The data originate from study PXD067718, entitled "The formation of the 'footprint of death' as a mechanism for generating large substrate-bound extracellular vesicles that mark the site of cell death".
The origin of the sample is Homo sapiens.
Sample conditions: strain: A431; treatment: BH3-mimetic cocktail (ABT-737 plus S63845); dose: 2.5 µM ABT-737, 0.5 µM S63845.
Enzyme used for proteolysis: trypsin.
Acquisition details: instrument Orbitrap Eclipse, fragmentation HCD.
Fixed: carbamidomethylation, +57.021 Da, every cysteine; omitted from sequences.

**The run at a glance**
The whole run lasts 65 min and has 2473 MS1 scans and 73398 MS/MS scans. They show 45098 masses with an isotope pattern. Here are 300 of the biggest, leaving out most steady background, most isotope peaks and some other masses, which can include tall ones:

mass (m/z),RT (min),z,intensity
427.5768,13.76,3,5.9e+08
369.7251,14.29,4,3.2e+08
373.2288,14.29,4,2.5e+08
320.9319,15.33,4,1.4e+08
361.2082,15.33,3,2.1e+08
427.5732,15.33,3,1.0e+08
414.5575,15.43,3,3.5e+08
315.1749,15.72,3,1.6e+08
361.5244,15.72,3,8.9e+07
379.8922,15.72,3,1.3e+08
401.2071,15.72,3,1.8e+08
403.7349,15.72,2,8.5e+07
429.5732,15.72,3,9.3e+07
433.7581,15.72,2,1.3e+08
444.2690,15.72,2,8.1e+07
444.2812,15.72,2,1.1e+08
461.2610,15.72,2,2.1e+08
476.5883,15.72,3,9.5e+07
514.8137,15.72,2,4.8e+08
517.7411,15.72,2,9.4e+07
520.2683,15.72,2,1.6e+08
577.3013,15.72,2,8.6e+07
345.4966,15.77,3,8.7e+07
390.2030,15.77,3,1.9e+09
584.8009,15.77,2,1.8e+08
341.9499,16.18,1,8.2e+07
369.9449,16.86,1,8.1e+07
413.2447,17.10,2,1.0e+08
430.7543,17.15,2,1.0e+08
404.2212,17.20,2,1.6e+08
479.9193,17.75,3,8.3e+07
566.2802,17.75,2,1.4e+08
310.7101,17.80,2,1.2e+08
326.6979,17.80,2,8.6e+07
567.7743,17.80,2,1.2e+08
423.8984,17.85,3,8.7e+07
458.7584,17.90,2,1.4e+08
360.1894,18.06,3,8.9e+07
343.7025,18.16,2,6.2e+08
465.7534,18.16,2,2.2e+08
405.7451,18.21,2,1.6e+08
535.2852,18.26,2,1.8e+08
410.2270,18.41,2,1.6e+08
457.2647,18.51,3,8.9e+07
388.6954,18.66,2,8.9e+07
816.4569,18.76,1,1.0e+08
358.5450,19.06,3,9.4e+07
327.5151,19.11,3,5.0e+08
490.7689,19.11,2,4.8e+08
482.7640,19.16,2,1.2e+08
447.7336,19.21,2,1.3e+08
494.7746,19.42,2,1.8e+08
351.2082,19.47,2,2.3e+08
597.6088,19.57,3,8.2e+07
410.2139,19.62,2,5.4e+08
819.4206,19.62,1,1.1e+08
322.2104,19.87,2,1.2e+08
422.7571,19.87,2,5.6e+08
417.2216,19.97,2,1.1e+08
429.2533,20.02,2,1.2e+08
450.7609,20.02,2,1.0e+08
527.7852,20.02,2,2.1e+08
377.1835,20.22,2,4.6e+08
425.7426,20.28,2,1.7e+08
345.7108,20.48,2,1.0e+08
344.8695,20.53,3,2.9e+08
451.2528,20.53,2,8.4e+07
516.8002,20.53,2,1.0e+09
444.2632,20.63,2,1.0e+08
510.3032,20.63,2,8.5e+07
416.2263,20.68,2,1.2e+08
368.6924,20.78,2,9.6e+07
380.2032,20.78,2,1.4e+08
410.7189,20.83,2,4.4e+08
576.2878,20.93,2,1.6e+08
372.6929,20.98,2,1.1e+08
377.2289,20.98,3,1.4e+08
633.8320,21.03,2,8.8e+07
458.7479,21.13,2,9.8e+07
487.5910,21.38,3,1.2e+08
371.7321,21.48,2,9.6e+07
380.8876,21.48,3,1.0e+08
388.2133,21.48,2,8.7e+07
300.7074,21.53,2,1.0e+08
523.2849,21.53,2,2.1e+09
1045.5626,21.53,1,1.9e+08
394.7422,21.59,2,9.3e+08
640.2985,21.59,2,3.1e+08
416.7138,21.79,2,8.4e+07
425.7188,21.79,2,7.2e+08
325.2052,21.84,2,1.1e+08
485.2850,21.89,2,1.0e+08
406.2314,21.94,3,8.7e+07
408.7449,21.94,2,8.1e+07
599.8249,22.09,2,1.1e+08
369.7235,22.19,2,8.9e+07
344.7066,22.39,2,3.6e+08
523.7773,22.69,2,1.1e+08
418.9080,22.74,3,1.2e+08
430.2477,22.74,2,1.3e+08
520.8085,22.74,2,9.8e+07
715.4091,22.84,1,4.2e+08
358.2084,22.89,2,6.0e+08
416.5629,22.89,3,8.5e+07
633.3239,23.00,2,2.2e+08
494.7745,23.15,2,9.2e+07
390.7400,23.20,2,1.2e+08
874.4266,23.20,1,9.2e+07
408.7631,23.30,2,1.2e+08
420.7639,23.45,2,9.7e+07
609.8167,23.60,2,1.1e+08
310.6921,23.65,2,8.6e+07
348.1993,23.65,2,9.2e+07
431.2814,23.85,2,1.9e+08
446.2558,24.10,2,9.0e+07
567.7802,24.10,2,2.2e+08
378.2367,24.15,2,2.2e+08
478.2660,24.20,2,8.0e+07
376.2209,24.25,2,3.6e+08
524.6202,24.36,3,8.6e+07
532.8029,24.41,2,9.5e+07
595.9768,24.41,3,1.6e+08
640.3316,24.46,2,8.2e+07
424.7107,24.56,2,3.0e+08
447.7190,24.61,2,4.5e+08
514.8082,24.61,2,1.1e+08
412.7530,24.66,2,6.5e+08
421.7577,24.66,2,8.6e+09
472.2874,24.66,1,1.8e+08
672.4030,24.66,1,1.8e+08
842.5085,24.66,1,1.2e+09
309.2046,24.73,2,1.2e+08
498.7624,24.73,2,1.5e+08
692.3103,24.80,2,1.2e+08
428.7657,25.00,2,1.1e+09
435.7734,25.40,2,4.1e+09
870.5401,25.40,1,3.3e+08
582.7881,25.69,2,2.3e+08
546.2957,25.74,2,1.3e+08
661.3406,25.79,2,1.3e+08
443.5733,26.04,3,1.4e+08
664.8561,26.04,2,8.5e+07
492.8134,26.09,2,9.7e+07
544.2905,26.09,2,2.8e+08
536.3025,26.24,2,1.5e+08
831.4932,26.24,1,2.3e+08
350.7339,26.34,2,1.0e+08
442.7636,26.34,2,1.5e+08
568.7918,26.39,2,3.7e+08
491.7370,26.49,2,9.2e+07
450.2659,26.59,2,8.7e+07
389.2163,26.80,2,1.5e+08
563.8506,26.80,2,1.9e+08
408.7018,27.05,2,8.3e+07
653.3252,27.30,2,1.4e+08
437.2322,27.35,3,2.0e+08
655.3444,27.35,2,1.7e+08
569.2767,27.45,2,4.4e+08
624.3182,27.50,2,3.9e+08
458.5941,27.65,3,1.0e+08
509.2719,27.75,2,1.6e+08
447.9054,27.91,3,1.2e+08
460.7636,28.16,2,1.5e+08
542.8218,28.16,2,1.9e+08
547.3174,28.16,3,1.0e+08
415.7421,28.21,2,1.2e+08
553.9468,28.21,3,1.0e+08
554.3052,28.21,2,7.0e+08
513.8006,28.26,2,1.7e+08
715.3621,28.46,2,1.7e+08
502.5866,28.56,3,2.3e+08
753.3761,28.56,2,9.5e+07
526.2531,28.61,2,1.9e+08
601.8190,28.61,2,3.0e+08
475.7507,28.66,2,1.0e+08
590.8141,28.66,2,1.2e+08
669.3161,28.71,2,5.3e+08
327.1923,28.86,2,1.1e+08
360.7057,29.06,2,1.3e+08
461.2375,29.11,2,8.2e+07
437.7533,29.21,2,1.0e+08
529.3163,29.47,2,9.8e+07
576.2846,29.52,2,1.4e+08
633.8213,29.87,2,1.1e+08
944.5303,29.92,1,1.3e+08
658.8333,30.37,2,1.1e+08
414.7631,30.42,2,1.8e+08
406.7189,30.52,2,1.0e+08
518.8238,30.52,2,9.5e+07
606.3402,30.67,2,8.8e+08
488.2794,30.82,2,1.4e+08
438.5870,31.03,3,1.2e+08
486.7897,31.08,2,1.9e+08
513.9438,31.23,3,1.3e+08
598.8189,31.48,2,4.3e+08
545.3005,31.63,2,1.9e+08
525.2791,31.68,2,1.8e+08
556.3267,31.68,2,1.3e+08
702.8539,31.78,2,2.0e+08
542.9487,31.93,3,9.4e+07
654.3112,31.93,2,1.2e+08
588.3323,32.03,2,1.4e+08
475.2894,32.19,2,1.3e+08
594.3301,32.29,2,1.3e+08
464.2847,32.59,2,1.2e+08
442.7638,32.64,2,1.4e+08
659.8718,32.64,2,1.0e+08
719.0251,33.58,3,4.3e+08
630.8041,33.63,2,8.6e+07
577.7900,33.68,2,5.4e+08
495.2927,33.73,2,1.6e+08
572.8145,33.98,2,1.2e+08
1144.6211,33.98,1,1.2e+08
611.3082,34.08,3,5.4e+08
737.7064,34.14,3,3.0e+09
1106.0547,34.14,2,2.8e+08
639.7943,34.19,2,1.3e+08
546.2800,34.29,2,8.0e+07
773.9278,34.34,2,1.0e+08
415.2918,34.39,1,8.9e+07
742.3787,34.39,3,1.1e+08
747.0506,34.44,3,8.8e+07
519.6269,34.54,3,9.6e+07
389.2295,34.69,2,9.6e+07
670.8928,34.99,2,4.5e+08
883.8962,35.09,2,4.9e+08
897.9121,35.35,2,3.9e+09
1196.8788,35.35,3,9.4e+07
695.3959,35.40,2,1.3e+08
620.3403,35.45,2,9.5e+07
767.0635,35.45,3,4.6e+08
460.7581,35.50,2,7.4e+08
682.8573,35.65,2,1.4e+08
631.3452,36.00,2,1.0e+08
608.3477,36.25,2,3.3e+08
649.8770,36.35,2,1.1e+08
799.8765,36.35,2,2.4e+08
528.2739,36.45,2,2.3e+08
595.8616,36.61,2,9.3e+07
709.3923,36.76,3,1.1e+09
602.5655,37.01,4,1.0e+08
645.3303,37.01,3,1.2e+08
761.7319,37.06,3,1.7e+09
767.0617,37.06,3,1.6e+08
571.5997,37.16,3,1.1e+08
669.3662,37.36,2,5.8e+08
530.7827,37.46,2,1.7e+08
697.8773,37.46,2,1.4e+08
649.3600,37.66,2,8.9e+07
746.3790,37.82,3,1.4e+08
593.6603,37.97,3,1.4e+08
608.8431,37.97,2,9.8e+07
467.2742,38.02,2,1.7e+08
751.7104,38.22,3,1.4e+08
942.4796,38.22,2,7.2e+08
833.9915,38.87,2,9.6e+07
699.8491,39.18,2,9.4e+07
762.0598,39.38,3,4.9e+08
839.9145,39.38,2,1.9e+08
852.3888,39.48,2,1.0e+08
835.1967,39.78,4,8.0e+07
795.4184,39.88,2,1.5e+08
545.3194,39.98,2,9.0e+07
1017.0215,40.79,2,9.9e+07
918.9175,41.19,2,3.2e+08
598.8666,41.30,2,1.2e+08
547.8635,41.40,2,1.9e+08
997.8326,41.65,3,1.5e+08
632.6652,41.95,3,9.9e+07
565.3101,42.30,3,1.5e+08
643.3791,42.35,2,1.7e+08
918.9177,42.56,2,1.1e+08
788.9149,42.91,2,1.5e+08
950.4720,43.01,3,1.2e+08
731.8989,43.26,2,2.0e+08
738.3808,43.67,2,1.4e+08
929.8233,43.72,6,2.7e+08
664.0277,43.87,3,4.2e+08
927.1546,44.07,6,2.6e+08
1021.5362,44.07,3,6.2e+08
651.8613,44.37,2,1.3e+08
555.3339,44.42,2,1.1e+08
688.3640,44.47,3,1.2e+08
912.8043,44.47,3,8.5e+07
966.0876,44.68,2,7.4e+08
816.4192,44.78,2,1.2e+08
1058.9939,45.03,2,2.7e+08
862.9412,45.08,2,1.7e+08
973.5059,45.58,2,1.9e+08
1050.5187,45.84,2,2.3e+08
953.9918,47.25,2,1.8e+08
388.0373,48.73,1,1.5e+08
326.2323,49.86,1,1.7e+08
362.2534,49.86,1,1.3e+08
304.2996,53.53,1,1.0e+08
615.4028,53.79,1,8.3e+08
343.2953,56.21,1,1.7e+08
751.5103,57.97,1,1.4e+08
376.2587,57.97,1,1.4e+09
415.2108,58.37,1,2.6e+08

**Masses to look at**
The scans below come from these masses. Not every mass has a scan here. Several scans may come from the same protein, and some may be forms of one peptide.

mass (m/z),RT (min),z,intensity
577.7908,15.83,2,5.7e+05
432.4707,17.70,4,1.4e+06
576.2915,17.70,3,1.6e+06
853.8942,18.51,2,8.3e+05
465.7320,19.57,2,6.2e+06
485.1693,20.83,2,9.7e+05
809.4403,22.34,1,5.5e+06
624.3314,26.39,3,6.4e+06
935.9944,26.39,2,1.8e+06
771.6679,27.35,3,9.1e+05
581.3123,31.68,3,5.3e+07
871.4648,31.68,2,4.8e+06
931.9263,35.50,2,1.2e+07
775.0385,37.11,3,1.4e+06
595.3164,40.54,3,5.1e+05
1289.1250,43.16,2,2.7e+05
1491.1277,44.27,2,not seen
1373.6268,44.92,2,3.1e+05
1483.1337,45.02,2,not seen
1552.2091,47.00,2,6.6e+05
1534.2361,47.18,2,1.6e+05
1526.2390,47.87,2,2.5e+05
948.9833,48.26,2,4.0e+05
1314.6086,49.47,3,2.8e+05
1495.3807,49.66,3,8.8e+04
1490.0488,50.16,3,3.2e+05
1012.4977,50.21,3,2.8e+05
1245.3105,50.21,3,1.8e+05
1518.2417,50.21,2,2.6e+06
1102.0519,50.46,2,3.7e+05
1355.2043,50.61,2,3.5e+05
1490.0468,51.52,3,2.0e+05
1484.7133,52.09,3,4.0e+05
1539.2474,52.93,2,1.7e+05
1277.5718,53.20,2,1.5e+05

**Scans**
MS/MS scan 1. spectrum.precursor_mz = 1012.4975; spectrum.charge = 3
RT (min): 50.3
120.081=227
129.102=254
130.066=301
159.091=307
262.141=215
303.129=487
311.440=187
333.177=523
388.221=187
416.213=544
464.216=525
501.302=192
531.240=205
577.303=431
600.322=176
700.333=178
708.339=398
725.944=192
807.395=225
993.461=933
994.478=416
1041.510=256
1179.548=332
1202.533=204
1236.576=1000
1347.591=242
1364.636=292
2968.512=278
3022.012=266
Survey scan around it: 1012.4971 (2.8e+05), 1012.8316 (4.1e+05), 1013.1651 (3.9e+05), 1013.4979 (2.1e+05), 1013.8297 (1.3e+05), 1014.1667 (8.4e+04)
Ion assignments:
262.141 → y2
333.177 → y3
464.216 → y4
577.303 → y5
708.339 → y6
807.395 → y7
993.461 → y9
1179.548 → y10
1236.576 → y11
1364.636 → y12
303.129 → b3
416.213 → b4
129.102 → y1-H2O
1347.591 → y12-NH3
1041.510 → b11-H2O
388.221 → a4
159.091 → imm. W
Interpretation: STNLLAAETASLEEQLQGWGEVMLMADK
Probability correct: 90%

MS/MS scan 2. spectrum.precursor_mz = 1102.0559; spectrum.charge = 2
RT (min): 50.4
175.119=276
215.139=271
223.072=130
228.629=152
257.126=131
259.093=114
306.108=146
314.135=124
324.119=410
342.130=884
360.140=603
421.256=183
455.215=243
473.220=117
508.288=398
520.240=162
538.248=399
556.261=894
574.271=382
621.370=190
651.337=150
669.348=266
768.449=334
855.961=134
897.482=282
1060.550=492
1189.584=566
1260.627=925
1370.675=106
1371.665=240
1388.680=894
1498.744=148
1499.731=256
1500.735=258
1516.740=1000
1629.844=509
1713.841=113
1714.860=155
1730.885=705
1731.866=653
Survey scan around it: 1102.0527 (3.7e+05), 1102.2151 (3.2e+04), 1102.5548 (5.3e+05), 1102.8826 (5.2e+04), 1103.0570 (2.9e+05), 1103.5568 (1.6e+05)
Ion assignments:
175.119 → y1
421.256 → y3
508.288 → y4
621.370 → y5
768.449 → y6
897.482 → y7
1060.550 → y8
1189.584 → y9
1260.627 → y10
1388.680 → y11
1516.740 → y12
1629.844 → y13
1730.885 → y14
259.093 → b2
360.140 → b3
473.220 → b4
574.271 → b5
1370.675 → y11-H2O
1371.665 → y11-NH3
1498.744 → y12-H2O
1499.731 → y12-NH3
1713.841 → y14-NH3
342.130 → b3-H2O
455.215 → b4-H2O
556.261 → b5-H2O
669.348 → b6-H2O
215.139 → internal TI
257.126 → internal QQ
1500.735 → y12-NH3+i
Interpretation: [Acetyl]-ESTITLQQAEYEFLSFVR
Probability correct: 85%
Also possible: none of these 15%

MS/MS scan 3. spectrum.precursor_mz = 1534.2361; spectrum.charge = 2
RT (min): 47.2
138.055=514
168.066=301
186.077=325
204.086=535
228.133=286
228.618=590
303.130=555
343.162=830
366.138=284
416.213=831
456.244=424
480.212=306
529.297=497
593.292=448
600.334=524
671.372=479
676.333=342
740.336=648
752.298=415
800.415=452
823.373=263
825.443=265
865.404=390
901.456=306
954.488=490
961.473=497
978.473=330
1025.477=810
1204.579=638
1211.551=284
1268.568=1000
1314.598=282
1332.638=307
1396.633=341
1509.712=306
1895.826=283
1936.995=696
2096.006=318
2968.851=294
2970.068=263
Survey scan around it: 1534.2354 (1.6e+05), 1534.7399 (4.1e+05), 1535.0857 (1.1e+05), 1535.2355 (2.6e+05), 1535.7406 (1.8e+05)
Compared with scan 1, the neutral mass is about 31.99 Da heavier. Recurring here: that scan's b3 and b4. Moved by the same mass: that scan's y6 to 740.336, y10 to 1211.551, y11 to 1268.568, y12 to 1396.633.
Ion assignments:
480.212 → y4
593.292 → y5
740.336 → y6
1025.477 → y9
1211.551 → y10
1268.568 → y11
1396.633 → y12
1509.712 → y13
1895.826 → y16
2096.006 → y18
303.130 → b3
416.213 → b4
529.297 → b5
600.334 → b6
671.372 → b7
800.415 → b8
901.456 → b9
676.333 → y6-CH4SO
954.488 → b10-H2O
228.133 → internal NL
Interpretation: STNLLAAETASLEEQLQGWGEVM[Oxidation]LM[Oxidation]ADK
Probability correct: 99%

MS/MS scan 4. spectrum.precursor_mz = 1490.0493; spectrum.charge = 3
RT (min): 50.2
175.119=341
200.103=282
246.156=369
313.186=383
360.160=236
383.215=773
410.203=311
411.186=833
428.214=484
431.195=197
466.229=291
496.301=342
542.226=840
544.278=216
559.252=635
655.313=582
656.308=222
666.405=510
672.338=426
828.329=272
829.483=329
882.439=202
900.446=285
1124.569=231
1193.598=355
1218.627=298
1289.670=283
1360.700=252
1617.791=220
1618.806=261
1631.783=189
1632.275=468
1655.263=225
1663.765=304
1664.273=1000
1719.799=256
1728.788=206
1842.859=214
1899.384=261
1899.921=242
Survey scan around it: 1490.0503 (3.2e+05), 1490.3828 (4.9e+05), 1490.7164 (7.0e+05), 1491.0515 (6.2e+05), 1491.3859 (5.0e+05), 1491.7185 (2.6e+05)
Ion assignments:
175.119 → y1
246.156 → y2
383.215 → y3
496.301 → y4
666.405 → y6
1218.627 → y10
1289.670 → y11
1360.700 → y12
1617.791 → y14
1663.765 → y29^2
200.103 → b2
313.186 → b3
428.214 → b4
559.252 → b5
672.338 → b6
900.446 → b8
1631.783 → y29-CH4SO^2
1655.263 → y29-NH3^2
1719.799 → y30-NH3^2
410.203 → b4-H2O
411.186 → b4-NH3
542.226 → b5-NH3
655.313 → b6-NH3
882.439 → b8-H2O
1124.569 → b10-H2O
360.160 → internal LDM
431.195 → internal ALDM
1618.806 → y14+i
1632.275 → y29-CH4SO^2+i
1664.273 → y29^2+i
Interpretation: QALDMILDLEPDEELEDNPNQSDLIEQAAEM[Oxidation]LYGLIHAR
Probability correct: 90%

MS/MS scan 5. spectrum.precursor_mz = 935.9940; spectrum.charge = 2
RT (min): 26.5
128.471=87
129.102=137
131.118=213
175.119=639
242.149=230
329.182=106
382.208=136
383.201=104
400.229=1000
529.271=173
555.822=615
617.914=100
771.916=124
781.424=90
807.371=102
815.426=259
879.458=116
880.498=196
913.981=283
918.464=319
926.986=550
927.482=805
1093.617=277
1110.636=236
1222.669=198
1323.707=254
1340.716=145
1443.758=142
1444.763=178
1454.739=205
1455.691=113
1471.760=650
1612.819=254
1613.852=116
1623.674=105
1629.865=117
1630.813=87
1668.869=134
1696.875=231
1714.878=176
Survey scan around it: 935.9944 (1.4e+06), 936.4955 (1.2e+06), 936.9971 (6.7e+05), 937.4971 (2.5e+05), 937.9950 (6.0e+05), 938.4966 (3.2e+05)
Ion assignments:
175.119 → y1
400.229 → y3
529.271 → y4
1110.636 → y10
555.822 → y10^2
1340.716 → y12
771.916 → y14^2
1629.865 → y15
815.426 → y15^2
879.458 → y16^2
242.149 → b2
329.182 → b3
1471.760 → b14
1696.875 → b16
383.201 → y3-NH3
781.424 → y6-NH3
880.498 → y7-NH3
1093.617 → y10-NH3
1222.669 → y11-NH3
1323.707 → y12-NH3
1612.819 → y15-NH3
382.208 → b4-H2O
1454.739 → b14-NH3
1443.758 → a14
1668.869 → a16
926.986 → p-H2O^2
927.482 → p-NH3^2
1444.763 → a14+i
Interpretation: LQSAMTEGGVVLREPQR
Probability correct: 99%

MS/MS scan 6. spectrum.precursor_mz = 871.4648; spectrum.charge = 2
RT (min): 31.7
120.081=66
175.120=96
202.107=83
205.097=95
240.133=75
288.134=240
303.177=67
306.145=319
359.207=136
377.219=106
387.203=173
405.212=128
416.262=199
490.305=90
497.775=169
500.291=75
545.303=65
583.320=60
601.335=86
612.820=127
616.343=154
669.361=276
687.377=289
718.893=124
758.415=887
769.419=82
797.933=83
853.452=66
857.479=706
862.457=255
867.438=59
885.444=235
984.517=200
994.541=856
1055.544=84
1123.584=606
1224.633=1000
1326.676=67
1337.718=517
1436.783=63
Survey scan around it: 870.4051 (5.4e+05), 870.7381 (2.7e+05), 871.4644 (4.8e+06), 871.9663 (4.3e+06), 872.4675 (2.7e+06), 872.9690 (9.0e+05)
Ion assignments:
175.120 → y1
303.177 → y3
416.262 → y4
545.303 → y5
616.343 → y6
687.377 → y7
758.415 → y8
857.479 → y9
994.541 → y10
497.775 → y10^2
1123.584 → y11
1224.633 → y12
612.820 → y12^2
1337.718 → y13
669.361 → y13^2
1436.783 → y14
718.893 → y14^2
769.419 → y15^2
797.933 → y16^2
205.097 → b2
306.145 → b3
405.212 → b4
885.444 → b8
984.517 → b9
1055.544 → b10
1326.676 → b13
288.134 → b3-H2O
387.203 → b4-H2O
500.291 → b5-H2O
601.335 → b6-H2O
867.438 → b8-H2O
377.219 → a4
862.457 → p-H2O^2
120.081 → imm. F
Interpretation: FGTVLTEHVAAAELGAR
Probability correct: 99%

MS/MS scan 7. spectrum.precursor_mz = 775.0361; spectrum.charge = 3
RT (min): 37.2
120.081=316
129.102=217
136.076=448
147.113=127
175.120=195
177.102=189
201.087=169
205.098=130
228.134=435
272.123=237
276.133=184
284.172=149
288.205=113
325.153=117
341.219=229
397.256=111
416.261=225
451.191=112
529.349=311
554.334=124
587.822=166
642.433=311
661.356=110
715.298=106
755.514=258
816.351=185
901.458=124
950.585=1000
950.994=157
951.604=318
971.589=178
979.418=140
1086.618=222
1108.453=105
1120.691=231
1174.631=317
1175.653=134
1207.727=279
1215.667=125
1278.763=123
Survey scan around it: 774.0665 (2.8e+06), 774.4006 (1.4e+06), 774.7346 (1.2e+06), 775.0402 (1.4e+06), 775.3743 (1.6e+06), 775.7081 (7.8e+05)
Ion assignments:
175.120 → y1
288.205 → y2
416.261 → y3
529.349 → y4
642.433 → y5
755.514 → y6
971.589 → y8
1086.618 → y9
1215.667 → y10
715.298 → b7
816.351 → b8
979.418 → b9
1108.453 → b10
205.098 → b4-NH3^2
136.076 → imm. Y
Interpretation: GRDPSSDTYEEDSELLLQIR
Probability correct: 90%
Likely interfering peptide: EAAASGLPLMVIIHK (2+), giving y1 147.113, b2 201.087, b3 272.123, y2 284.172, y3 397.256, y8 950.585, y10 1120.691, y11 1207.727, y12 1278.763

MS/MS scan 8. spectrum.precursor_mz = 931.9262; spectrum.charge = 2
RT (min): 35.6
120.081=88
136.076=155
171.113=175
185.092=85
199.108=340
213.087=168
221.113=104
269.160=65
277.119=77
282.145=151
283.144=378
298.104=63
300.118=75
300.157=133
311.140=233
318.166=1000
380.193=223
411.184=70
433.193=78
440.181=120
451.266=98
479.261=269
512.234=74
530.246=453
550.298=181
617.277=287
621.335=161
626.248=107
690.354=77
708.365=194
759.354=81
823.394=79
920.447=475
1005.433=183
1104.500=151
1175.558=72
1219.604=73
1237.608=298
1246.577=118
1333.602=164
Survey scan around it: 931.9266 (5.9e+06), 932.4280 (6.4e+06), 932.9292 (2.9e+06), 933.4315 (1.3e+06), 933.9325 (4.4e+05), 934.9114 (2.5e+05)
Ion assignments:
221.113 → y2
318.166 → y3
433.193 → y4
530.246 → y5
617.277 → y6
759.354 → y8
1237.608 → y13
311.140 → b2
440.181 → b3
626.248 → b5
1005.433 → b9
1104.500 → b10
1246.577 → b12
1333.602 → b13
300.157 → y3-H2O
512.234 → y5-H2O
1219.604 → y13-H2O
283.144 → a2
171.113 → internal VA
185.092 → internal SP
199.108 → internal PT
213.087 → internal DP
277.119 → internal FE
300.118 → internal SPD
380.193 → internal PPGQ
411.184 → internal PDPT
479.261 → internal PPGQV
550.298 → internal PPGQVA
120.081 → imm. F
136.076 → imm. Y
Interpretation: YFEADPPGQVAASPDPTT
Probability correct: 99%

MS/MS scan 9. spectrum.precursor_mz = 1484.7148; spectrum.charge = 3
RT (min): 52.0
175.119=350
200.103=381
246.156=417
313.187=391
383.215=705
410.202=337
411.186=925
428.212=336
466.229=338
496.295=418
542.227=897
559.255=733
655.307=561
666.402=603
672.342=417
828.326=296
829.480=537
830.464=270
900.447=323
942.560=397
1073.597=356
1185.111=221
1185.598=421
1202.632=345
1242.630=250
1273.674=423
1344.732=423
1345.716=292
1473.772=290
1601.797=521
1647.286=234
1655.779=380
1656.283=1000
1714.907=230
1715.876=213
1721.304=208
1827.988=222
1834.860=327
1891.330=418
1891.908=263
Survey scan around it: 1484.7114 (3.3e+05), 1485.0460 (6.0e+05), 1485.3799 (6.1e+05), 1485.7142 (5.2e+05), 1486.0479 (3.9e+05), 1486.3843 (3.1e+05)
Compared with scan 4, this peptide measures about 16.00 Da lighter. Recurring here: that scan's b5, b6, b8, y1, y2, y3, y4 and y6. Moved by the same mass, divided by the ion's charge: scan 4's y10 to 1202.632, y11 to 1273.674, y14 to 1601.797, y29^2 to 1655.779.
Ion assignments:
175.119 → y1
246.156 → y2
383.215 → y3
496.295 → y4
666.402 → y6
829.480 → y7
942.560 → y8
1073.597 → y9
1202.632 → y10
1273.674 → y11
1344.732 → y12
1601.797 → y14
1714.907 → y15
1827.988 → y16
1185.111 → y21^2
1655.779 → y29^2
200.103 → b2
313.187 → b3
428.212 → b4
559.255 → b5
672.342 → b6
900.447 → b8
1185.598 → y10-NH3
1647.286 → y29-NH3^2
410.202 → b4-H2O
411.186 → b4-NH3
542.227 → b5-NH3
655.307 → b6-NH3
1656.283 → y29^2+i
Interpretation: QALDMILDLEPDEELEDNPNQSDLIEQAAEMLYGLIHAR
Probability correct: 99%

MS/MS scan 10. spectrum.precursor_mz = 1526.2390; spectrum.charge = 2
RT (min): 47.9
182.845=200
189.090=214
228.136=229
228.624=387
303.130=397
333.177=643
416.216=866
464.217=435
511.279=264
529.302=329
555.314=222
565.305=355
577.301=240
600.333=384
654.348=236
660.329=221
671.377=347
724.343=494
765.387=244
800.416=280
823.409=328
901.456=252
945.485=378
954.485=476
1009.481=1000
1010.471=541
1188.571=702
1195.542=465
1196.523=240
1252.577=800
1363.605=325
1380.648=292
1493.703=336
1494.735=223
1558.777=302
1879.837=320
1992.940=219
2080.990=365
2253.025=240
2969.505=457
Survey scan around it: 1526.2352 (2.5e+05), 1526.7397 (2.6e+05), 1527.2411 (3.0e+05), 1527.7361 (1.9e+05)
Against scan 3, this peptide measures about 15.99 Da lighter. The peaks in common include scan 3's b3, b4, b5, b6, b7, b8 and b9. Shifted by that mass: scan 3's y4 to 464.217, y5 to 577.301, y6 to 724.343, y9 to 1009.481, y10 to 1195.542.
Ion assignments:
333.177 → y3
464.217 → y4
577.301 → y5
724.343 → y6
823.409 → y7
1009.481 → y9
1195.542 → y10
1252.577 → y11
1380.648 → y12
1493.703 → y13
1879.837 → y16
1992.940 → y17
189.090 → b2
303.130 → b3
416.216 → b4
529.302 → b5
600.333 → b6
671.377 → b7
800.416 → b8
901.456 → b9
1558.777 → b15
1188.571 → y11-CH4SO
1363.605 → y12-NH3
511.279 → b5-H2O
654.348 → b7-NH3
954.485 → b10-H2O
228.136 → internal NL
Interpretation: STNLLAAETASLEEQLQGWGEVM[Oxidation]LMADK
Probability correct: 99%

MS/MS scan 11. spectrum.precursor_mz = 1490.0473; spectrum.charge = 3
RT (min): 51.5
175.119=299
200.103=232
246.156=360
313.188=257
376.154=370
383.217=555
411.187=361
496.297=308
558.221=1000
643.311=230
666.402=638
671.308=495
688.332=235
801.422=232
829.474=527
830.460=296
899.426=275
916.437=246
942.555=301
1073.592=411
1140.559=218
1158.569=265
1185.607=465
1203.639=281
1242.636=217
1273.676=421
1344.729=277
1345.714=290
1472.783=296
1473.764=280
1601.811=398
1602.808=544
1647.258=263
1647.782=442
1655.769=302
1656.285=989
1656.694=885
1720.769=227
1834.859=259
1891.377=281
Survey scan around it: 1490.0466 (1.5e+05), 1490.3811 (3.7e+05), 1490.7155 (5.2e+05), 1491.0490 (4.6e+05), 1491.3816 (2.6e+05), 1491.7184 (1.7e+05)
Same precursor as scan 4. A modification may sit on another residue here, which would move the fragments between the two sites. Recurring here: that scan's b2, b3, y1, y2, y3, y4 and y6.
Ion assignments:
175.119 → y1
246.156 → y2
383.217 → y3
496.297 → y4
666.402 → y6
829.474 → y7
942.555 → y8
1073.592 → y9
1273.676 → y11
1344.729 → y12
1472.783 → y13
1601.811 → y14
1655.769 → y29^2
200.103 → b2
313.188 → b3
688.332 → b6
801.422 → b7
916.437 → b8
1158.569 → b10
1185.607 → y10-NH3
1647.258 → y29-NH3^2
411.187 → b4-NH3
558.221 → b5-NH3
671.308 → b6-NH3
899.426 → b8-NH3
1140.559 → b10-H2O
376.154 → internal LDM[Oxidation]
1602.808 → y14+i
Interpretation: QALDM[Oxidation]ILDLEPDEELEDNPNQSDLIEQAAEMLYGLIHAR
Probability correct: 90%

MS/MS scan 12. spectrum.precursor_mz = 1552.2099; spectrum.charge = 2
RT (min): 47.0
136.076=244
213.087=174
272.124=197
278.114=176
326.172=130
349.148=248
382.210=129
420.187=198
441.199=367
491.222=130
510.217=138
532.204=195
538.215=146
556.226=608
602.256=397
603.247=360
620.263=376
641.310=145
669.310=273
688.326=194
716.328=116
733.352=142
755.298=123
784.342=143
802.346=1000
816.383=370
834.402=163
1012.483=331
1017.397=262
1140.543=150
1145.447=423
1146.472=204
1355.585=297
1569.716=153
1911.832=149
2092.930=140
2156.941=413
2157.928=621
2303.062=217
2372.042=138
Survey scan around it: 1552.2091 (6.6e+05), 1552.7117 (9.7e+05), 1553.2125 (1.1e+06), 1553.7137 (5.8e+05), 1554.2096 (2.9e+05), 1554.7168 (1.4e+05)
Ion assignments:
802.346 → y7
1012.483 → y9
1140.543 → y10
2156.941 → y18
272.124 → b3
620.263 → b6
733.352 → b7
834.402 → b8
784.342 → y7-H2O
532.204 → b5-NH3
602.256 → b6-H2O
603.247 → b6-NH3
716.328 → b7-NH3
816.383 → b8-H2O
1569.716 → b14-NH3
213.087 → internal PD
278.114 → internal YN
326.172 → internal LPD
349.148 → internal AYN
420.187 → internal AAYN
441.199 → internal PDLD
556.226 → internal PDLDD
669.310 → internal PDLDDI
755.298 → internal PEEFHD
136.076 → imm. Y
2157.928 → y18+i
Interpretation: EAAYNAITLPEEFHDFDQPLPDLDDID
Probability correct: 90%

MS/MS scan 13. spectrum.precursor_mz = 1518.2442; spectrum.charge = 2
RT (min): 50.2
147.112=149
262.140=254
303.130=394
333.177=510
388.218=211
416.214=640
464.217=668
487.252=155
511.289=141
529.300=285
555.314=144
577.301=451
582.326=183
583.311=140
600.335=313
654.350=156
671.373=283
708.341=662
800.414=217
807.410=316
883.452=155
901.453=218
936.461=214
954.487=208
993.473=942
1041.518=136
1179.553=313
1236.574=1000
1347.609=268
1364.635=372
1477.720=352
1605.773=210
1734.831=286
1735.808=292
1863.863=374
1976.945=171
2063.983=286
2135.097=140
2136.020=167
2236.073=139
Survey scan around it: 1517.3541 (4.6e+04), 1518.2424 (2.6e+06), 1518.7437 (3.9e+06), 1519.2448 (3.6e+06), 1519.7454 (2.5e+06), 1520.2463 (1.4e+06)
The same neutral mass as scan 1, at another charge and at about the same time. The peaks in common include scan 1's y4, y5, y6, y7, y9, y10, y11 and y12.
Ion assignments:
147.112 → y1
262.140 → y2
333.177 → y3
464.217 → y4
577.301 → y5
708.341 → y6
807.410 → y7
936.461 → y8
993.473 → y9
1179.553 → y10
1236.574 → y11
1364.635 → y12
1477.720 → y13
1605.773 → y14
1734.831 → y15
1863.863 → y16
1976.945 → y17
2063.983 → y18
2236.073 → y20
303.130 → b3
416.214 → b4
529.300 → b5
600.335 → b6
671.373 → b7
800.414 → b8
901.453 → b9
1347.609 → y12-NH3
511.289 → b5-H2O
582.326 → b6-H2O
583.311 → b6-NH3
654.350 → b7-NH3
883.452 → b9-H2O
954.487 → b10-H2O
1041.518 → b11-H2O
388.218 → a4
Interpretation: STNLLAAETASLEEQLQGWGEVMLMADK
Probability correct: 99%

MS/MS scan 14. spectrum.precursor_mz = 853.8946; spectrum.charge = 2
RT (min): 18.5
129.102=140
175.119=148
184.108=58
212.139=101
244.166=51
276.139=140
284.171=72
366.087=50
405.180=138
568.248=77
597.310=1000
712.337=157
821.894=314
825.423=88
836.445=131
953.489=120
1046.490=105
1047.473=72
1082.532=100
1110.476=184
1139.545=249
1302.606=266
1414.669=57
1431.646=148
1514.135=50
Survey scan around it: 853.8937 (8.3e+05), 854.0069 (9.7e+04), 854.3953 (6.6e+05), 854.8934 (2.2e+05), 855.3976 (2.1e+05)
Ion assignments:
175.119 → y1
597.310 → y5
712.337 → y6
825.423 → y7
953.489 → y8
1082.532 → y9
1139.545 → y10
1302.606 → y11
1431.646 → y12
276.139 → b2
405.180 → b3
568.248 → b4
1110.476 → b9
212.139 → b2-CH4SO
821.894 → p-CH4SO^2
Interpretation: M[Oxidation]KEYGEQIDPSTHR
Probability correct: 99%

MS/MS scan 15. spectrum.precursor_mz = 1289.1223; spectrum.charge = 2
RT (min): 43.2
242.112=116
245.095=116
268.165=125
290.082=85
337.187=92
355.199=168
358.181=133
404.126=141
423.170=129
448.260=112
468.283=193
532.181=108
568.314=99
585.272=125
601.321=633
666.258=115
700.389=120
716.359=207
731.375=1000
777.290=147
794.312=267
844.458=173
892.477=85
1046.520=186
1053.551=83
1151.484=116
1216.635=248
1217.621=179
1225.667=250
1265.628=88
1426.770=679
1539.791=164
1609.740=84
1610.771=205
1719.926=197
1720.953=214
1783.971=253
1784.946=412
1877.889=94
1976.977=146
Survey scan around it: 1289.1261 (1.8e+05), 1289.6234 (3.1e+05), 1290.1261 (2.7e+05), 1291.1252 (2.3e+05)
Ion assignments:
448.260 → y4
731.375 → y7
844.458 → y8
1046.520 → y10
1216.635 → y12
1426.770 → y14
892.477 → y17^2
423.170 → b3
666.258 → b5
794.312 → b6
1151.484 → b9
777.290 → b6-NH3
245.095 → internal PM[Oxidation]
268.165 → internal PIG
290.082 → internal CE
358.181 → internal PM[Oxidation]L
404.126 → internal CEN
468.283 → internal PIGLS
532.181 → internal CENQ
568.314 → internal PM[Oxidation]LPI
585.272 → internal PGEAMV
Interpretation: VYCENQPM[Oxidation]LPIGLSDIPGEAMVK
Probability correct: 90%

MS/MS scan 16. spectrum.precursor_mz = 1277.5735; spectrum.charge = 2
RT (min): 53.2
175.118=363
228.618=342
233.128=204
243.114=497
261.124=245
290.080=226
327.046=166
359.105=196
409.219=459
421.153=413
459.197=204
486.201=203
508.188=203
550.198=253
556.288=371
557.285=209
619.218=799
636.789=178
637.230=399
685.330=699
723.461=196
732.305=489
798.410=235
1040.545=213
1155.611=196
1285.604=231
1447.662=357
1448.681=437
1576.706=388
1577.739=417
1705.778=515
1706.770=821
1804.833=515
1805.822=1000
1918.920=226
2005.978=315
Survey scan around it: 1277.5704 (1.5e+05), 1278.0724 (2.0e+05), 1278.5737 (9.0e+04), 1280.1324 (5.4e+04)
Ion assignments:
175.118 → y1
409.219 → y3
556.288 → y4
685.330 → y5
798.410 → y6
1040.545 → y8
1447.662 → y11
1576.706 → y12
1705.778 → y13
1804.833 → y14
261.124 → b2
421.153 → b3
550.198 → b4
637.230 → b5
243.114 → b2-H2O
619.218 → b5-H2O
732.305 → b6-H2O
233.128 → a2
290.080 → internal CE
1706.770 → y13+i
1805.822 → y14+i
Interpretation: [Acetyl]-FACESIVEEYEDELIEFFSR
Probability correct: 90%

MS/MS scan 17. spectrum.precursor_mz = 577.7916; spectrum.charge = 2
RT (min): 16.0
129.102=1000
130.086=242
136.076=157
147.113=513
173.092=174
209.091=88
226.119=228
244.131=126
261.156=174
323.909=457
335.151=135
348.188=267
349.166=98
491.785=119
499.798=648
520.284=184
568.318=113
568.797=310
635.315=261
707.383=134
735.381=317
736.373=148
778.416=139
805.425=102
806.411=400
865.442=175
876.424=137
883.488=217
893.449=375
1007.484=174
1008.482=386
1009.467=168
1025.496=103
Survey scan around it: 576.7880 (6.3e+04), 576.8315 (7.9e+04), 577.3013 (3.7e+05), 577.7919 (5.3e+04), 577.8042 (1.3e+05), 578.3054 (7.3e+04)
Ion assignments:
147.113 → y1
349.166 → y3
244.131 → b2
806.411 → b7
893.449 → b8
1008.482 → b9
129.102 → y1-H2O
130.086 → y1-NH3
1009.467 → y9-NH3
226.119 → b2-H2O
876.424 → b8-NH3
568.797 → p-H2O^2
Interpretation: KDSRTAFSDK
Probability correct: 30%
Also possible: none of these 70%

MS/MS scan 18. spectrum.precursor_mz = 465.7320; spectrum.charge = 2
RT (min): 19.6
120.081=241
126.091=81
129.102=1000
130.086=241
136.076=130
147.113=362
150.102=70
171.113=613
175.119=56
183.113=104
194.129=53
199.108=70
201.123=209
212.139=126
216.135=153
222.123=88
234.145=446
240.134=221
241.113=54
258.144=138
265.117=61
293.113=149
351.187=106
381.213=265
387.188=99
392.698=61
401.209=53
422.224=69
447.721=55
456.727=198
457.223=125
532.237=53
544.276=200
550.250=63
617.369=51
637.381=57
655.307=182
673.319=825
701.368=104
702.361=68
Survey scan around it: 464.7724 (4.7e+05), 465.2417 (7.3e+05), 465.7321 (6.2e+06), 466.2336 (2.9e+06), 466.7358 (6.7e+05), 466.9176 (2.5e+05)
Ion assignments:
147.113 → y1
234.145 → y2
381.213 → y3
201.123 → b2
550.250 → b5
129.102 → y1-H2O
130.086 → y1-NH3
216.135 → y2-H2O
183.113 → b2-H2O
532.237 → b5-H2O
456.727 → p-H2O^2
457.223 → p-NH3^2
120.081 → imm. F
Interpretation: LSDFSFSK
Probability correct: 95%

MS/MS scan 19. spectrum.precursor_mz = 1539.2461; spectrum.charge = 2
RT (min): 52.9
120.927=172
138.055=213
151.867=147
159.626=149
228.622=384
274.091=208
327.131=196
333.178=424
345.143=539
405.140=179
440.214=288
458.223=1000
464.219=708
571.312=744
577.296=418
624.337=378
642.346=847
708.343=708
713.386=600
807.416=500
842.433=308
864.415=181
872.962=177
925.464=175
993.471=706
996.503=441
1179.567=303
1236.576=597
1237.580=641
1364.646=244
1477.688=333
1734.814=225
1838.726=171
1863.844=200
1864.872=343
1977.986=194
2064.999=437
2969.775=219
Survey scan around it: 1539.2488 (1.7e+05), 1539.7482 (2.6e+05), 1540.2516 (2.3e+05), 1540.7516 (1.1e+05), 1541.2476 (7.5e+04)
Compared with scan 13, this peptide measures about 42.00 Da heavier. The peaks in common include scan 13's y7, y9, y10, y11, y12, y13, y15 and y16. Shifted by that mass: that scan's b3 to 345.143, b4 to 458.223, b5 to 571.312, b6 to 642.346, b7 to 713.386.
Ion assignments:
333.178 → y3
464.219 → y4
577.296 → y5
708.343 → y6
807.416 → y7
993.471 → y9
1179.567 → y10
1236.576 → y11
1364.646 → y12
1477.688 → y13
1734.814 → y15
1863.844 → y16
345.143 → b3
458.223 → b4
571.312 → b5
642.346 → b6
713.386 → b7
842.433 → b8
327.131 → b3-H2O
440.214 → b4-H2O
624.337 → b6-H2O
925.464 → b9-H2O
996.503 → b10-H2O
1237.580 → y11+i
Interpretation: [Acetyl]-STNLLAAETASLEEQLQGWGEVMLMADK
Probability correct: 90%

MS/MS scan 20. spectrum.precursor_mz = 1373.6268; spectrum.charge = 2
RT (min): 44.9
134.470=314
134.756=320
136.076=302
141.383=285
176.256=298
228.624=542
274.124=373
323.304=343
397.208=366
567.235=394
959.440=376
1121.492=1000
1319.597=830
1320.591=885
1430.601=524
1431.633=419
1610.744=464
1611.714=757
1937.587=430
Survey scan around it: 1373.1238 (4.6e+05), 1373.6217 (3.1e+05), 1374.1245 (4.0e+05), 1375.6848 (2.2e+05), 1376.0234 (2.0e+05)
Ion assignments:
567.235 → y5
1121.492 → y10
1319.597 → y12
1610.744 → y14
274.124 → b2
1430.601 → y13-NH3
136.076 → imm. Y
1320.591 → y12+i
Interpretation: CLEAGINFMVYQPTPWEAASDSMK selected as M+1
Probability correct: 60%
Also possible: none of these 40%

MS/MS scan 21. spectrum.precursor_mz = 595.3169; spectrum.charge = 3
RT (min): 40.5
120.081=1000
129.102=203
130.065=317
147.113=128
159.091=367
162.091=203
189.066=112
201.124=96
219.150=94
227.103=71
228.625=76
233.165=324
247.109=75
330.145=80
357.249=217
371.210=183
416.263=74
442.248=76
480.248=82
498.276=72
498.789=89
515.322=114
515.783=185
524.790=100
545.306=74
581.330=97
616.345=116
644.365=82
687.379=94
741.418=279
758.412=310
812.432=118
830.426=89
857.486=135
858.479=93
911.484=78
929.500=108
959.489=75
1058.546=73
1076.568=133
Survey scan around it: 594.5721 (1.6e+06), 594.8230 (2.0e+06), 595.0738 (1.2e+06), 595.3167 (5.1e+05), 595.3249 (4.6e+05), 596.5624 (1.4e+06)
Ion assignments:
416.263 → y4
545.306 → y5
616.345 → y6
687.379 → y7
758.412 → y8
857.486 → y9
247.109 → b2
330.145 → b3-H2O
162.091 → a1
120.081 → imm. F
Interpretation: [Acetyl]-FGTVLTEHVAAAELGAR
Probability correct: 35%
Also possible: none of these 65%

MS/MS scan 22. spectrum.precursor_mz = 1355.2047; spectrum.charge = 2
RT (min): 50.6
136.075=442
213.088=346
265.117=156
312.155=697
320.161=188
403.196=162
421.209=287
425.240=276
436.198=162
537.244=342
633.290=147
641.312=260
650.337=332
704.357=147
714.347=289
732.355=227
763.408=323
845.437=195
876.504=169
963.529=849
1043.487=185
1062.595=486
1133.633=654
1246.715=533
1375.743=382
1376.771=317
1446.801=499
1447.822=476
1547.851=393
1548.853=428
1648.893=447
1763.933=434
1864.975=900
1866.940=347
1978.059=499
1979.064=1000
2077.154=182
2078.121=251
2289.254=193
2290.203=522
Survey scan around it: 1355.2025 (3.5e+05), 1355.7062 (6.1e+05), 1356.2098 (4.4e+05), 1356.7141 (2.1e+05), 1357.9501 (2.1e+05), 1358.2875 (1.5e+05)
Ion assignments:
436.198 → y3
537.244 → y4
650.337 → y5
763.408 → y6
876.504 → y7
963.529 → y8
1062.595 → y9
1133.633 → y10
1246.715 → y11
1375.743 → y12
1446.801 → y13
1547.851 → y14
1648.893 → y15
1763.933 → y16
1864.975 → y17
1978.059 → y18
2077.154 → y19
320.161 → b3
421.209 → b4
633.290 → b6
732.355 → b7
845.437 → b8
403.196 → b4-H2O
714.347 → b7-H2O
1043.487 → b10-H2O
213.088 → internal PD
265.117 → internal YT
312.155 → internal PDV
425.240 → internal PDVL
641.312 → internal PDVLTD
136.075 → imm. Y
1548.853 → y14+i
1979.064 → y18+i
Interpretation: VGYTPDVLTDTTAELAVSLLLTTCR
Probability correct: 99%

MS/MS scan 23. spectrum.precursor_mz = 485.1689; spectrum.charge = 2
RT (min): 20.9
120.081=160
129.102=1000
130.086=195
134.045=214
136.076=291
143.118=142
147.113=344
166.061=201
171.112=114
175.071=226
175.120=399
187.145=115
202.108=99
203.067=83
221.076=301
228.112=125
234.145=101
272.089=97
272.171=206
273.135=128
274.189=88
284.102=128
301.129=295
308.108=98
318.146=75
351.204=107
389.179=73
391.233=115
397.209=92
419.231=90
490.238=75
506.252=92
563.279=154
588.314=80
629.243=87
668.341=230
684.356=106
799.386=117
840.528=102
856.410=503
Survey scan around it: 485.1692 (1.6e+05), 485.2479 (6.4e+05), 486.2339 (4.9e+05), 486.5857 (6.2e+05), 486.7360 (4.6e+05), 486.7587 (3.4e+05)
Ion assignments: nothing assigned
Interpretation: no peptide assigned

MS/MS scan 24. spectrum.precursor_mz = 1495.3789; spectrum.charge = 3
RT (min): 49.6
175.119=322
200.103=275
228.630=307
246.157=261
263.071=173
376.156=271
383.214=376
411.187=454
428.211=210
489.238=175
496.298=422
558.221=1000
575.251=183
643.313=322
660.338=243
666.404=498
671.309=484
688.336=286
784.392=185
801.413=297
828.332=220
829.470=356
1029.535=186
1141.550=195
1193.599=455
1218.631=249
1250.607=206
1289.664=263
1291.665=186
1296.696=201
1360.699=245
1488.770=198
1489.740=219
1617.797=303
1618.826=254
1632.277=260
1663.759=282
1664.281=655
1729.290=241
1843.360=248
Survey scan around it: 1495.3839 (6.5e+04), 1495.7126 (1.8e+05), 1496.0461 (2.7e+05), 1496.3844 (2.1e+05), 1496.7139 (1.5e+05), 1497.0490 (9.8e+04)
Relative to scan 4, the neutral mass is about 15.99 Da heavier. Shared peaks include scan 4's y3, y4, y6, y10, y11, y12, y14 and y29^2. Moved by the same mass: scan 4's b5 to 575.251, b6 to 688.336.
Ion assignments:
175.119 → y1
246.157 → y2
383.214 → y3
496.298 → y4
666.404 → y6
829.470 → y7
1218.631 → y10
1289.664 → y11
1360.699 → y12
1488.770 → y13
1617.797 → y14
1663.759 → y29^2
200.103 → b2
428.211 → b4
575.251 → b5
688.336 → b6
801.413 → b7
1029.535 → b9
411.187 → b4-NH3
558.221 → b5-NH3
671.309 → b6-NH3
784.392 → b7-NH3
1141.550 → b10-NH3
660.338 → a6
263.071 → internal DM[Oxidation]
376.156 → internal LDM[Oxidation]
489.238 → internal LDM[Oxidation]I
Interpretation: QALDM[Oxidation]ILDLEPDEELEDNPNQSDLIEQAAEM[Oxidation]LYGLIHAR
Probability correct: 90%

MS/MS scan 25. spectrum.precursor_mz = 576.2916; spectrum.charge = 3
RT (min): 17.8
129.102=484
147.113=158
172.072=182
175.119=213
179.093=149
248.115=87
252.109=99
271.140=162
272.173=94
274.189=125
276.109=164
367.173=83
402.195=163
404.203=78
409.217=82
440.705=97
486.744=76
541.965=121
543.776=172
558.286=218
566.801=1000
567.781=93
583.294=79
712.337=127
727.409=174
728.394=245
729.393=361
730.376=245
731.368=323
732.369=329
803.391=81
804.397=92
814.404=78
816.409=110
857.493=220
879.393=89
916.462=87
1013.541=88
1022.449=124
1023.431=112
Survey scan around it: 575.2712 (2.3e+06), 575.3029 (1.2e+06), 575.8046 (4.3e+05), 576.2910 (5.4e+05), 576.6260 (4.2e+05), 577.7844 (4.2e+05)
Ion assignments:
147.113 → y1
583.294 → y5
712.337 → y6
367.173 → b3
803.391 → b7
402.195 → b7^2
916.462 → b8
129.102 → y1-H2O
804.397 → y14-H2O^2
Interpretation: TQHHVEALVEHQNGK
Probability correct: 90%

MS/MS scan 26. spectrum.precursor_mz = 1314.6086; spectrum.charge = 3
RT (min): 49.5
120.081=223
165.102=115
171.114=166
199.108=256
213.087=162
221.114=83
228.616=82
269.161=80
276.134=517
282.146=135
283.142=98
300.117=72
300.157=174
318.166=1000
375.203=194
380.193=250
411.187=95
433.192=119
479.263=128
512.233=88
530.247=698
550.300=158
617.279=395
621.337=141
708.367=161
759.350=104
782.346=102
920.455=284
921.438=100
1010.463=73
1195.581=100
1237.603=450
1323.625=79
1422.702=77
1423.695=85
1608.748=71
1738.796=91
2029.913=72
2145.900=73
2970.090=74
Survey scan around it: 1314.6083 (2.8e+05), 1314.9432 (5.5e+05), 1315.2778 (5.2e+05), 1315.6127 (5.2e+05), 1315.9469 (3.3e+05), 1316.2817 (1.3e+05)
Against scan 8, this peptide measures about 2078.97 Da heavier. Shared peaks include that scan's y2, y3, y4, y5, y6, y8 and y13.
Ion assignments:
221.114 → y2
318.166 → y3
433.192 → y4
530.247 → y5
617.279 → y6
759.350 → y8
1237.603 → y13
276.134 → b2
375.203 → b3
300.157 → y3-H2O
512.233 → y5-H2O
171.114 → internal VA
199.108 → internal PT
213.087 → internal DP
283.142 → internal PGQ
300.117 → internal SPD
380.193 → internal PPGQ
411.187 → internal PDPT
479.263 → internal PPGQV
550.300 → internal PPGQVA
120.081 → imm. F
Interpretation: FQVWDYEEGEVEALLDRYFEADPPGQVAASPDPTT
Probability correct: 90%

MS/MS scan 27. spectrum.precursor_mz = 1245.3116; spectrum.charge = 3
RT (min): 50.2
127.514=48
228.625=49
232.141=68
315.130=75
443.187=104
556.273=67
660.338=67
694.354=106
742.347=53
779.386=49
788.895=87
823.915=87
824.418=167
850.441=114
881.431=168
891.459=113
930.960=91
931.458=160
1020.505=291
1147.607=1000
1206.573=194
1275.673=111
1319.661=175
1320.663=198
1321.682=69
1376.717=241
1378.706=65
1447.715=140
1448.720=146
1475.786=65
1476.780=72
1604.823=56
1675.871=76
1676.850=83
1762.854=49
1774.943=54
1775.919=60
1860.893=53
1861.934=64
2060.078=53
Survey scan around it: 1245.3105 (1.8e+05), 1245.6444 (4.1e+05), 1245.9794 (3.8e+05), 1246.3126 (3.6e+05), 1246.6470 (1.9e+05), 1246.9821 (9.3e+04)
Ion assignments:
232.141 → y2
694.354 → y6
850.441 → y8
1147.607 → y11
1275.673 → y12
1376.717 → y13
1475.786 → y14
1604.823 → y15
1675.871 → y16
1774.943 → y17
891.459 → b7
1020.505 → b8
1206.573 → b9
1319.661 → b10
660.338 → b10^2
1447.715 → b11
823.915 → b13^2
881.431 → b14^2
1860.893 → b15
930.960 → b15^2
779.386 → b12-H2O^2
315.130 → internal QAD
443.187 → internal QQAD
824.418 → b13^2+i
931.458 → b15^2+i
1320.663 → b10+i
1448.720 → b11+i
1476.780 → y14+i
Interpretation: [Acetyl]-LIHEQDLEWLQQADVVVAEVTQPSLGVGYELGR
Probability correct: 40%
Also possible: none of these 60%

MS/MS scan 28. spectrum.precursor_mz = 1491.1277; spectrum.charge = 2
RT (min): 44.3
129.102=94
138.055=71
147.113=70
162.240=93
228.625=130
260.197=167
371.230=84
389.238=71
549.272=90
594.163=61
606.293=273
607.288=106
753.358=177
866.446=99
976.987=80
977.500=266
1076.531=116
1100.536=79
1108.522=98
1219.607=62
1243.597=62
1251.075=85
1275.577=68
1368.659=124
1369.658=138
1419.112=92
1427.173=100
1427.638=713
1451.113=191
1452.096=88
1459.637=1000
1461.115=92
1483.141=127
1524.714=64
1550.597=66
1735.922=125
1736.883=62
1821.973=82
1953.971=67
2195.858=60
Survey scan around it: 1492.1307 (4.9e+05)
Ion assignments:
147.113 → y1
260.197 → y2
389.238 → y3
549.272 → y4
606.293 → y5
753.358 → y6
866.446 → y7
1368.659 → y11
976.987 → y16^2
129.102 → y1-H2O
371.230 → y3-H2O
1369.658 → y11+i
Interpretation: [Acetyl]-M[Oxidation]EDSM[Oxidation]DMDMSPLRPQNYLFGCELK
Probability correct: 30%
Also possible: [Acetyl]-MEDSM[Oxidation]DM[Oxidation]DMSPLRPQNYLFGCELK 25%; [Acetyl]-M[Oxidation]EDSMDM[Oxidation]DMSPLRPQNYLFGCELK 25%; none of these 20%
The fragments leave the site open.

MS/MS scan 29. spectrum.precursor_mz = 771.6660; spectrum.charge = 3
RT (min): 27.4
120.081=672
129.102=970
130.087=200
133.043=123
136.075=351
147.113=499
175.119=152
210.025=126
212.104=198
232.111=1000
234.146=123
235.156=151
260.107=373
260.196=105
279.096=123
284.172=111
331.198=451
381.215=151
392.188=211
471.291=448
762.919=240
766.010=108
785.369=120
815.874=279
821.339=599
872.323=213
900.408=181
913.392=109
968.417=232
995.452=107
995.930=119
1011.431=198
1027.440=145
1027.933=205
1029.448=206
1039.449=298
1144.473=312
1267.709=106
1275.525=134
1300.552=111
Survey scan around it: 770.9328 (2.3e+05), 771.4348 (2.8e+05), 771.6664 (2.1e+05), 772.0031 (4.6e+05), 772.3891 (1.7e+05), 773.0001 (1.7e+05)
Ion assignments:
147.113 → y1
234.146 → y2
331.198 → y3
815.874 → y14^2
1027.440 → y17^2
260.107 → b2
129.102 → y1-H2O
130.087 → y1-NH3
995.452 → y17-CH4SO^2
133.043 → a1
232.111 → a2
120.081 → imm. F
1027.933 → y17^2+i
Interpretation: CVFEM[Oxidation]PNENDKLNDMEPSK
Probability correct: 85%
Also possible: none of these 15%

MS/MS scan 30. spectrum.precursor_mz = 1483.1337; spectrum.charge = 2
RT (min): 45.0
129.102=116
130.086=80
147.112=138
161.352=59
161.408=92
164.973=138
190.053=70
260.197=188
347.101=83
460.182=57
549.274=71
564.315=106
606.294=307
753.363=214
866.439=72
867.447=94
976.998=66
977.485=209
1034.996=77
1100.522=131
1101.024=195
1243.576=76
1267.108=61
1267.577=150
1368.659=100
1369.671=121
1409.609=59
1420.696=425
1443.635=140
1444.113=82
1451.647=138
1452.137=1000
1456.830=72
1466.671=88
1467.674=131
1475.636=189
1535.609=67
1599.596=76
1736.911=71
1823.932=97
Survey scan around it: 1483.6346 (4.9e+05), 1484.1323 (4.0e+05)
Ion assignments:
147.112 → y1
260.197 → y2
549.274 → y4
606.294 → y5
753.363 → y6
866.439 → y7
1368.659 → y11
976.998 → y16^2
190.053 → b1
129.102 → y1-H2O
130.086 → y1-NH3
347.101 → internal GCE
1369.671 → y11+i
Interpretation: [Acetyl]-M[Oxidation]EDSMDMDMSPLRPQNYLFGCELK
Probability correct: 55%
Also possible: [Acetyl]-MEDSMDM[Oxidation]DMSPLRPQNYLFGCELK 15%; [Acetyl]-MEDSM[Oxidation]DMDMSPLRPQNYLFGCELK 15%; none of these 15%
The fragments leave the site open.

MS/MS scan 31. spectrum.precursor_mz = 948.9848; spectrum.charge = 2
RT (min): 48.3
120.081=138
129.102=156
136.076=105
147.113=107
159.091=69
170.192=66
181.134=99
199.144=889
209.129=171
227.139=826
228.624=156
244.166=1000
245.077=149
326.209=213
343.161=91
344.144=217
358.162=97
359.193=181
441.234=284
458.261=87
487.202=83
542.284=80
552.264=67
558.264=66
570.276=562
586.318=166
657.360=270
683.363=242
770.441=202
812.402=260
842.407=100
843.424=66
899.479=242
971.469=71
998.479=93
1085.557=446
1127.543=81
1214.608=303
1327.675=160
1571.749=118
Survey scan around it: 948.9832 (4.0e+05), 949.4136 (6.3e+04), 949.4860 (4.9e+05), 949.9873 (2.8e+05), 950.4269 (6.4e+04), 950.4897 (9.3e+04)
Ion assignments:
147.113 → y1
244.166 → y2
359.193 → y3
458.261 → y4
586.318 → y5
657.360 → y6
770.441 → y7
899.479 → y8
1085.557 → y9
1214.608 → y10
1327.675 → y11
1571.749 → y13
227.139 → b2
326.209 → b3
441.234 → b4
570.276 → b5
683.363 → b6
812.402 → b7
998.479 → b8
1127.543 → b9
129.102 → y1-H2O
209.129 → b2-H2O
552.264 → b5-H2O
199.144 → a2
542.284 → a5
245.077 → internal DE
343.161 → internal QVD
344.144 → internal VDE
358.162 → internal DEL
487.202 → internal DELE
159.091 → imm. W
Interpretation: [Acetyl]-ALVDELEWEIAQVDPK
Probability correct: 90%

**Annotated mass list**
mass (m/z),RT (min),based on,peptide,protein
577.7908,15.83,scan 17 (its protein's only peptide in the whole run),KDSRTAFSDK (only a guess),"PKDREJ, if the peptide is right (rests on one peptide)"
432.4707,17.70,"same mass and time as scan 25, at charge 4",TQHHVEALVEHQNGK,MRPL18
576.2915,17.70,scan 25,TQHHVEALVEHQNGK,MRPL18
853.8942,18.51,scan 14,M[Oxidation]KEYGEQIDPSTHR,CNPY2
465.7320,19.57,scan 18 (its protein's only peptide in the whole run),LSDFSFSK,TSSK1B (rests on one peptide)
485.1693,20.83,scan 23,no label,-
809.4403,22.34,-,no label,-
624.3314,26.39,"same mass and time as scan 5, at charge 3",LQSAMTEGGVVLREPQR,MRPL18
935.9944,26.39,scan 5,LQSAMTEGGVVLREPQR,MRPL18
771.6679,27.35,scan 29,CVFEM[Oxidation]PNENDKLNDMEPSK,VAPA
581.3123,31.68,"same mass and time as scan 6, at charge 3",FGTVLTEHVAAAELGAR,DNPH1
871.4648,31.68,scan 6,FGTVLTEHVAAAELGAR,DNPH1
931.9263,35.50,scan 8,YFEADPPGQVAASPDPTT,DNPH1
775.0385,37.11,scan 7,GRDPSSDTYEEDSELLLQIR,SAE1
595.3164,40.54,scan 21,[Acetyl]-FGTVLTEHVAAAELGAR (only a guess),"DNPH1, if the peptide is right"
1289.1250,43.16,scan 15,VYCENQPM[Oxidation]LPIGLSDIPGEAMVK,CSNK2B
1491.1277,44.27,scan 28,[Acetyl]-M[Oxidation]EDSM[Oxidation]DMDMSPLRPQNYLFGCELK (only a guess),"NPM1, if the peptide is right"
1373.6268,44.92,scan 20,CLEAGINFMVYQPTPWEAASDSMK selected as M+1 (uncertain),"MRPL18, if the peptide is right"
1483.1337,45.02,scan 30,[Acetyl]-M[Oxidation]EDSMDMDMSPLRPQNYLFGCELK (site uncertain),NPM1
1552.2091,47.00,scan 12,EAAYNAITLPEEFHDFDQPLPDLDDID,RAD21
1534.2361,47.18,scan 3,STNLLAAETASLEEQLQGWGEVM[Oxidation]LM[Oxidation]ADK,ARL6IP1
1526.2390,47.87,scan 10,STNLLAAETASLEEQLQGWGEVM[Oxidation]LMADK,ARL6IP1
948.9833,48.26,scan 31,[Acetyl]-ALVDELEWEIAQVDPK,CNPY2
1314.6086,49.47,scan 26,FQVWDYEEGEVEALLDRYFEADPPGQVAASPDPTT,DNPH1
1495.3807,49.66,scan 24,QALDM[Oxidation]ILDLEPDEELEDNPNQSDLIEQAAEM[Oxidation]LYGLIHAR,CSNK2B
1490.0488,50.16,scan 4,QALDMILDLEPDEELEDNPNQSDLIEQAAEM[Oxidation]LYGLIHAR,CSNK2B
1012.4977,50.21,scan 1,STNLLAAETASLEEQLQGWGEVMLMADK,ARL6IP1
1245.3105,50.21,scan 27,[Acetyl]-LIHEQDLEWLQQADVVVAEVTQPSLGVGYELGR (only a guess),"DNPH1, if the peptide is right"
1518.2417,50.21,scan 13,STNLLAAETASLEEQLQGWGEVMLMADK,ARL6IP1
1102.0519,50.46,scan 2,[Acetyl]-ESTITLQQAEYEFLSFVR,REXO2
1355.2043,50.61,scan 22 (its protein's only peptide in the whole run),VGYTPDVLTDTTAELAVSLLLTTCR,GRHPR (rests on one peptide)
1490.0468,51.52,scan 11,QALDM[Oxidation]ILDLEPDEELEDNPNQSDLIEQAAEMLYGLIHAR,CSNK2B
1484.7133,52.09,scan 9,QALDMILDLEPDEELEDNPNQSDLIEQAAEMLYGLIHAR,CSNK2B
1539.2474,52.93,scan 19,[Acetyl]-STNLLAAETASLEEQLQGWGEVMLMADK,ARL6IP1
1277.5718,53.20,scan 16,[Acetyl]-FACESIVEEYEDELIEFFSR,CNPY2

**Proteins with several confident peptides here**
- Scans 4, 9, 11, 15 and 24: 2 peptides of Casein kinase II subunit beta (CSNK2B, P67870). These scans cover residues 48-86 and 112-134 of its 215 residues.
- Scans 5 and 25: 2 peptides of Large ribosomal subunit protein uL18m (MRPL18, Q9H0U6). These scans cover residues 86-100 and 161-177 of its 180 residues. Scan 20 may belong here too.
- Scans 6, 8 and 26: 3 peptides of 5-hydroxymethyl-dUMP N-hydrolase (DNPH1, O43598). These scans cover residues 49-65 and 140-174 of its 174 residues. Scans 21 and 27 may belong here too.
- Scans 14, 16 and 31: 3 peptides of Protein canopy homolog 2 (CNPY2, Q9Y2B0). These scans cover residues 33-48, 89-102 and 135-154 of its 182 residues.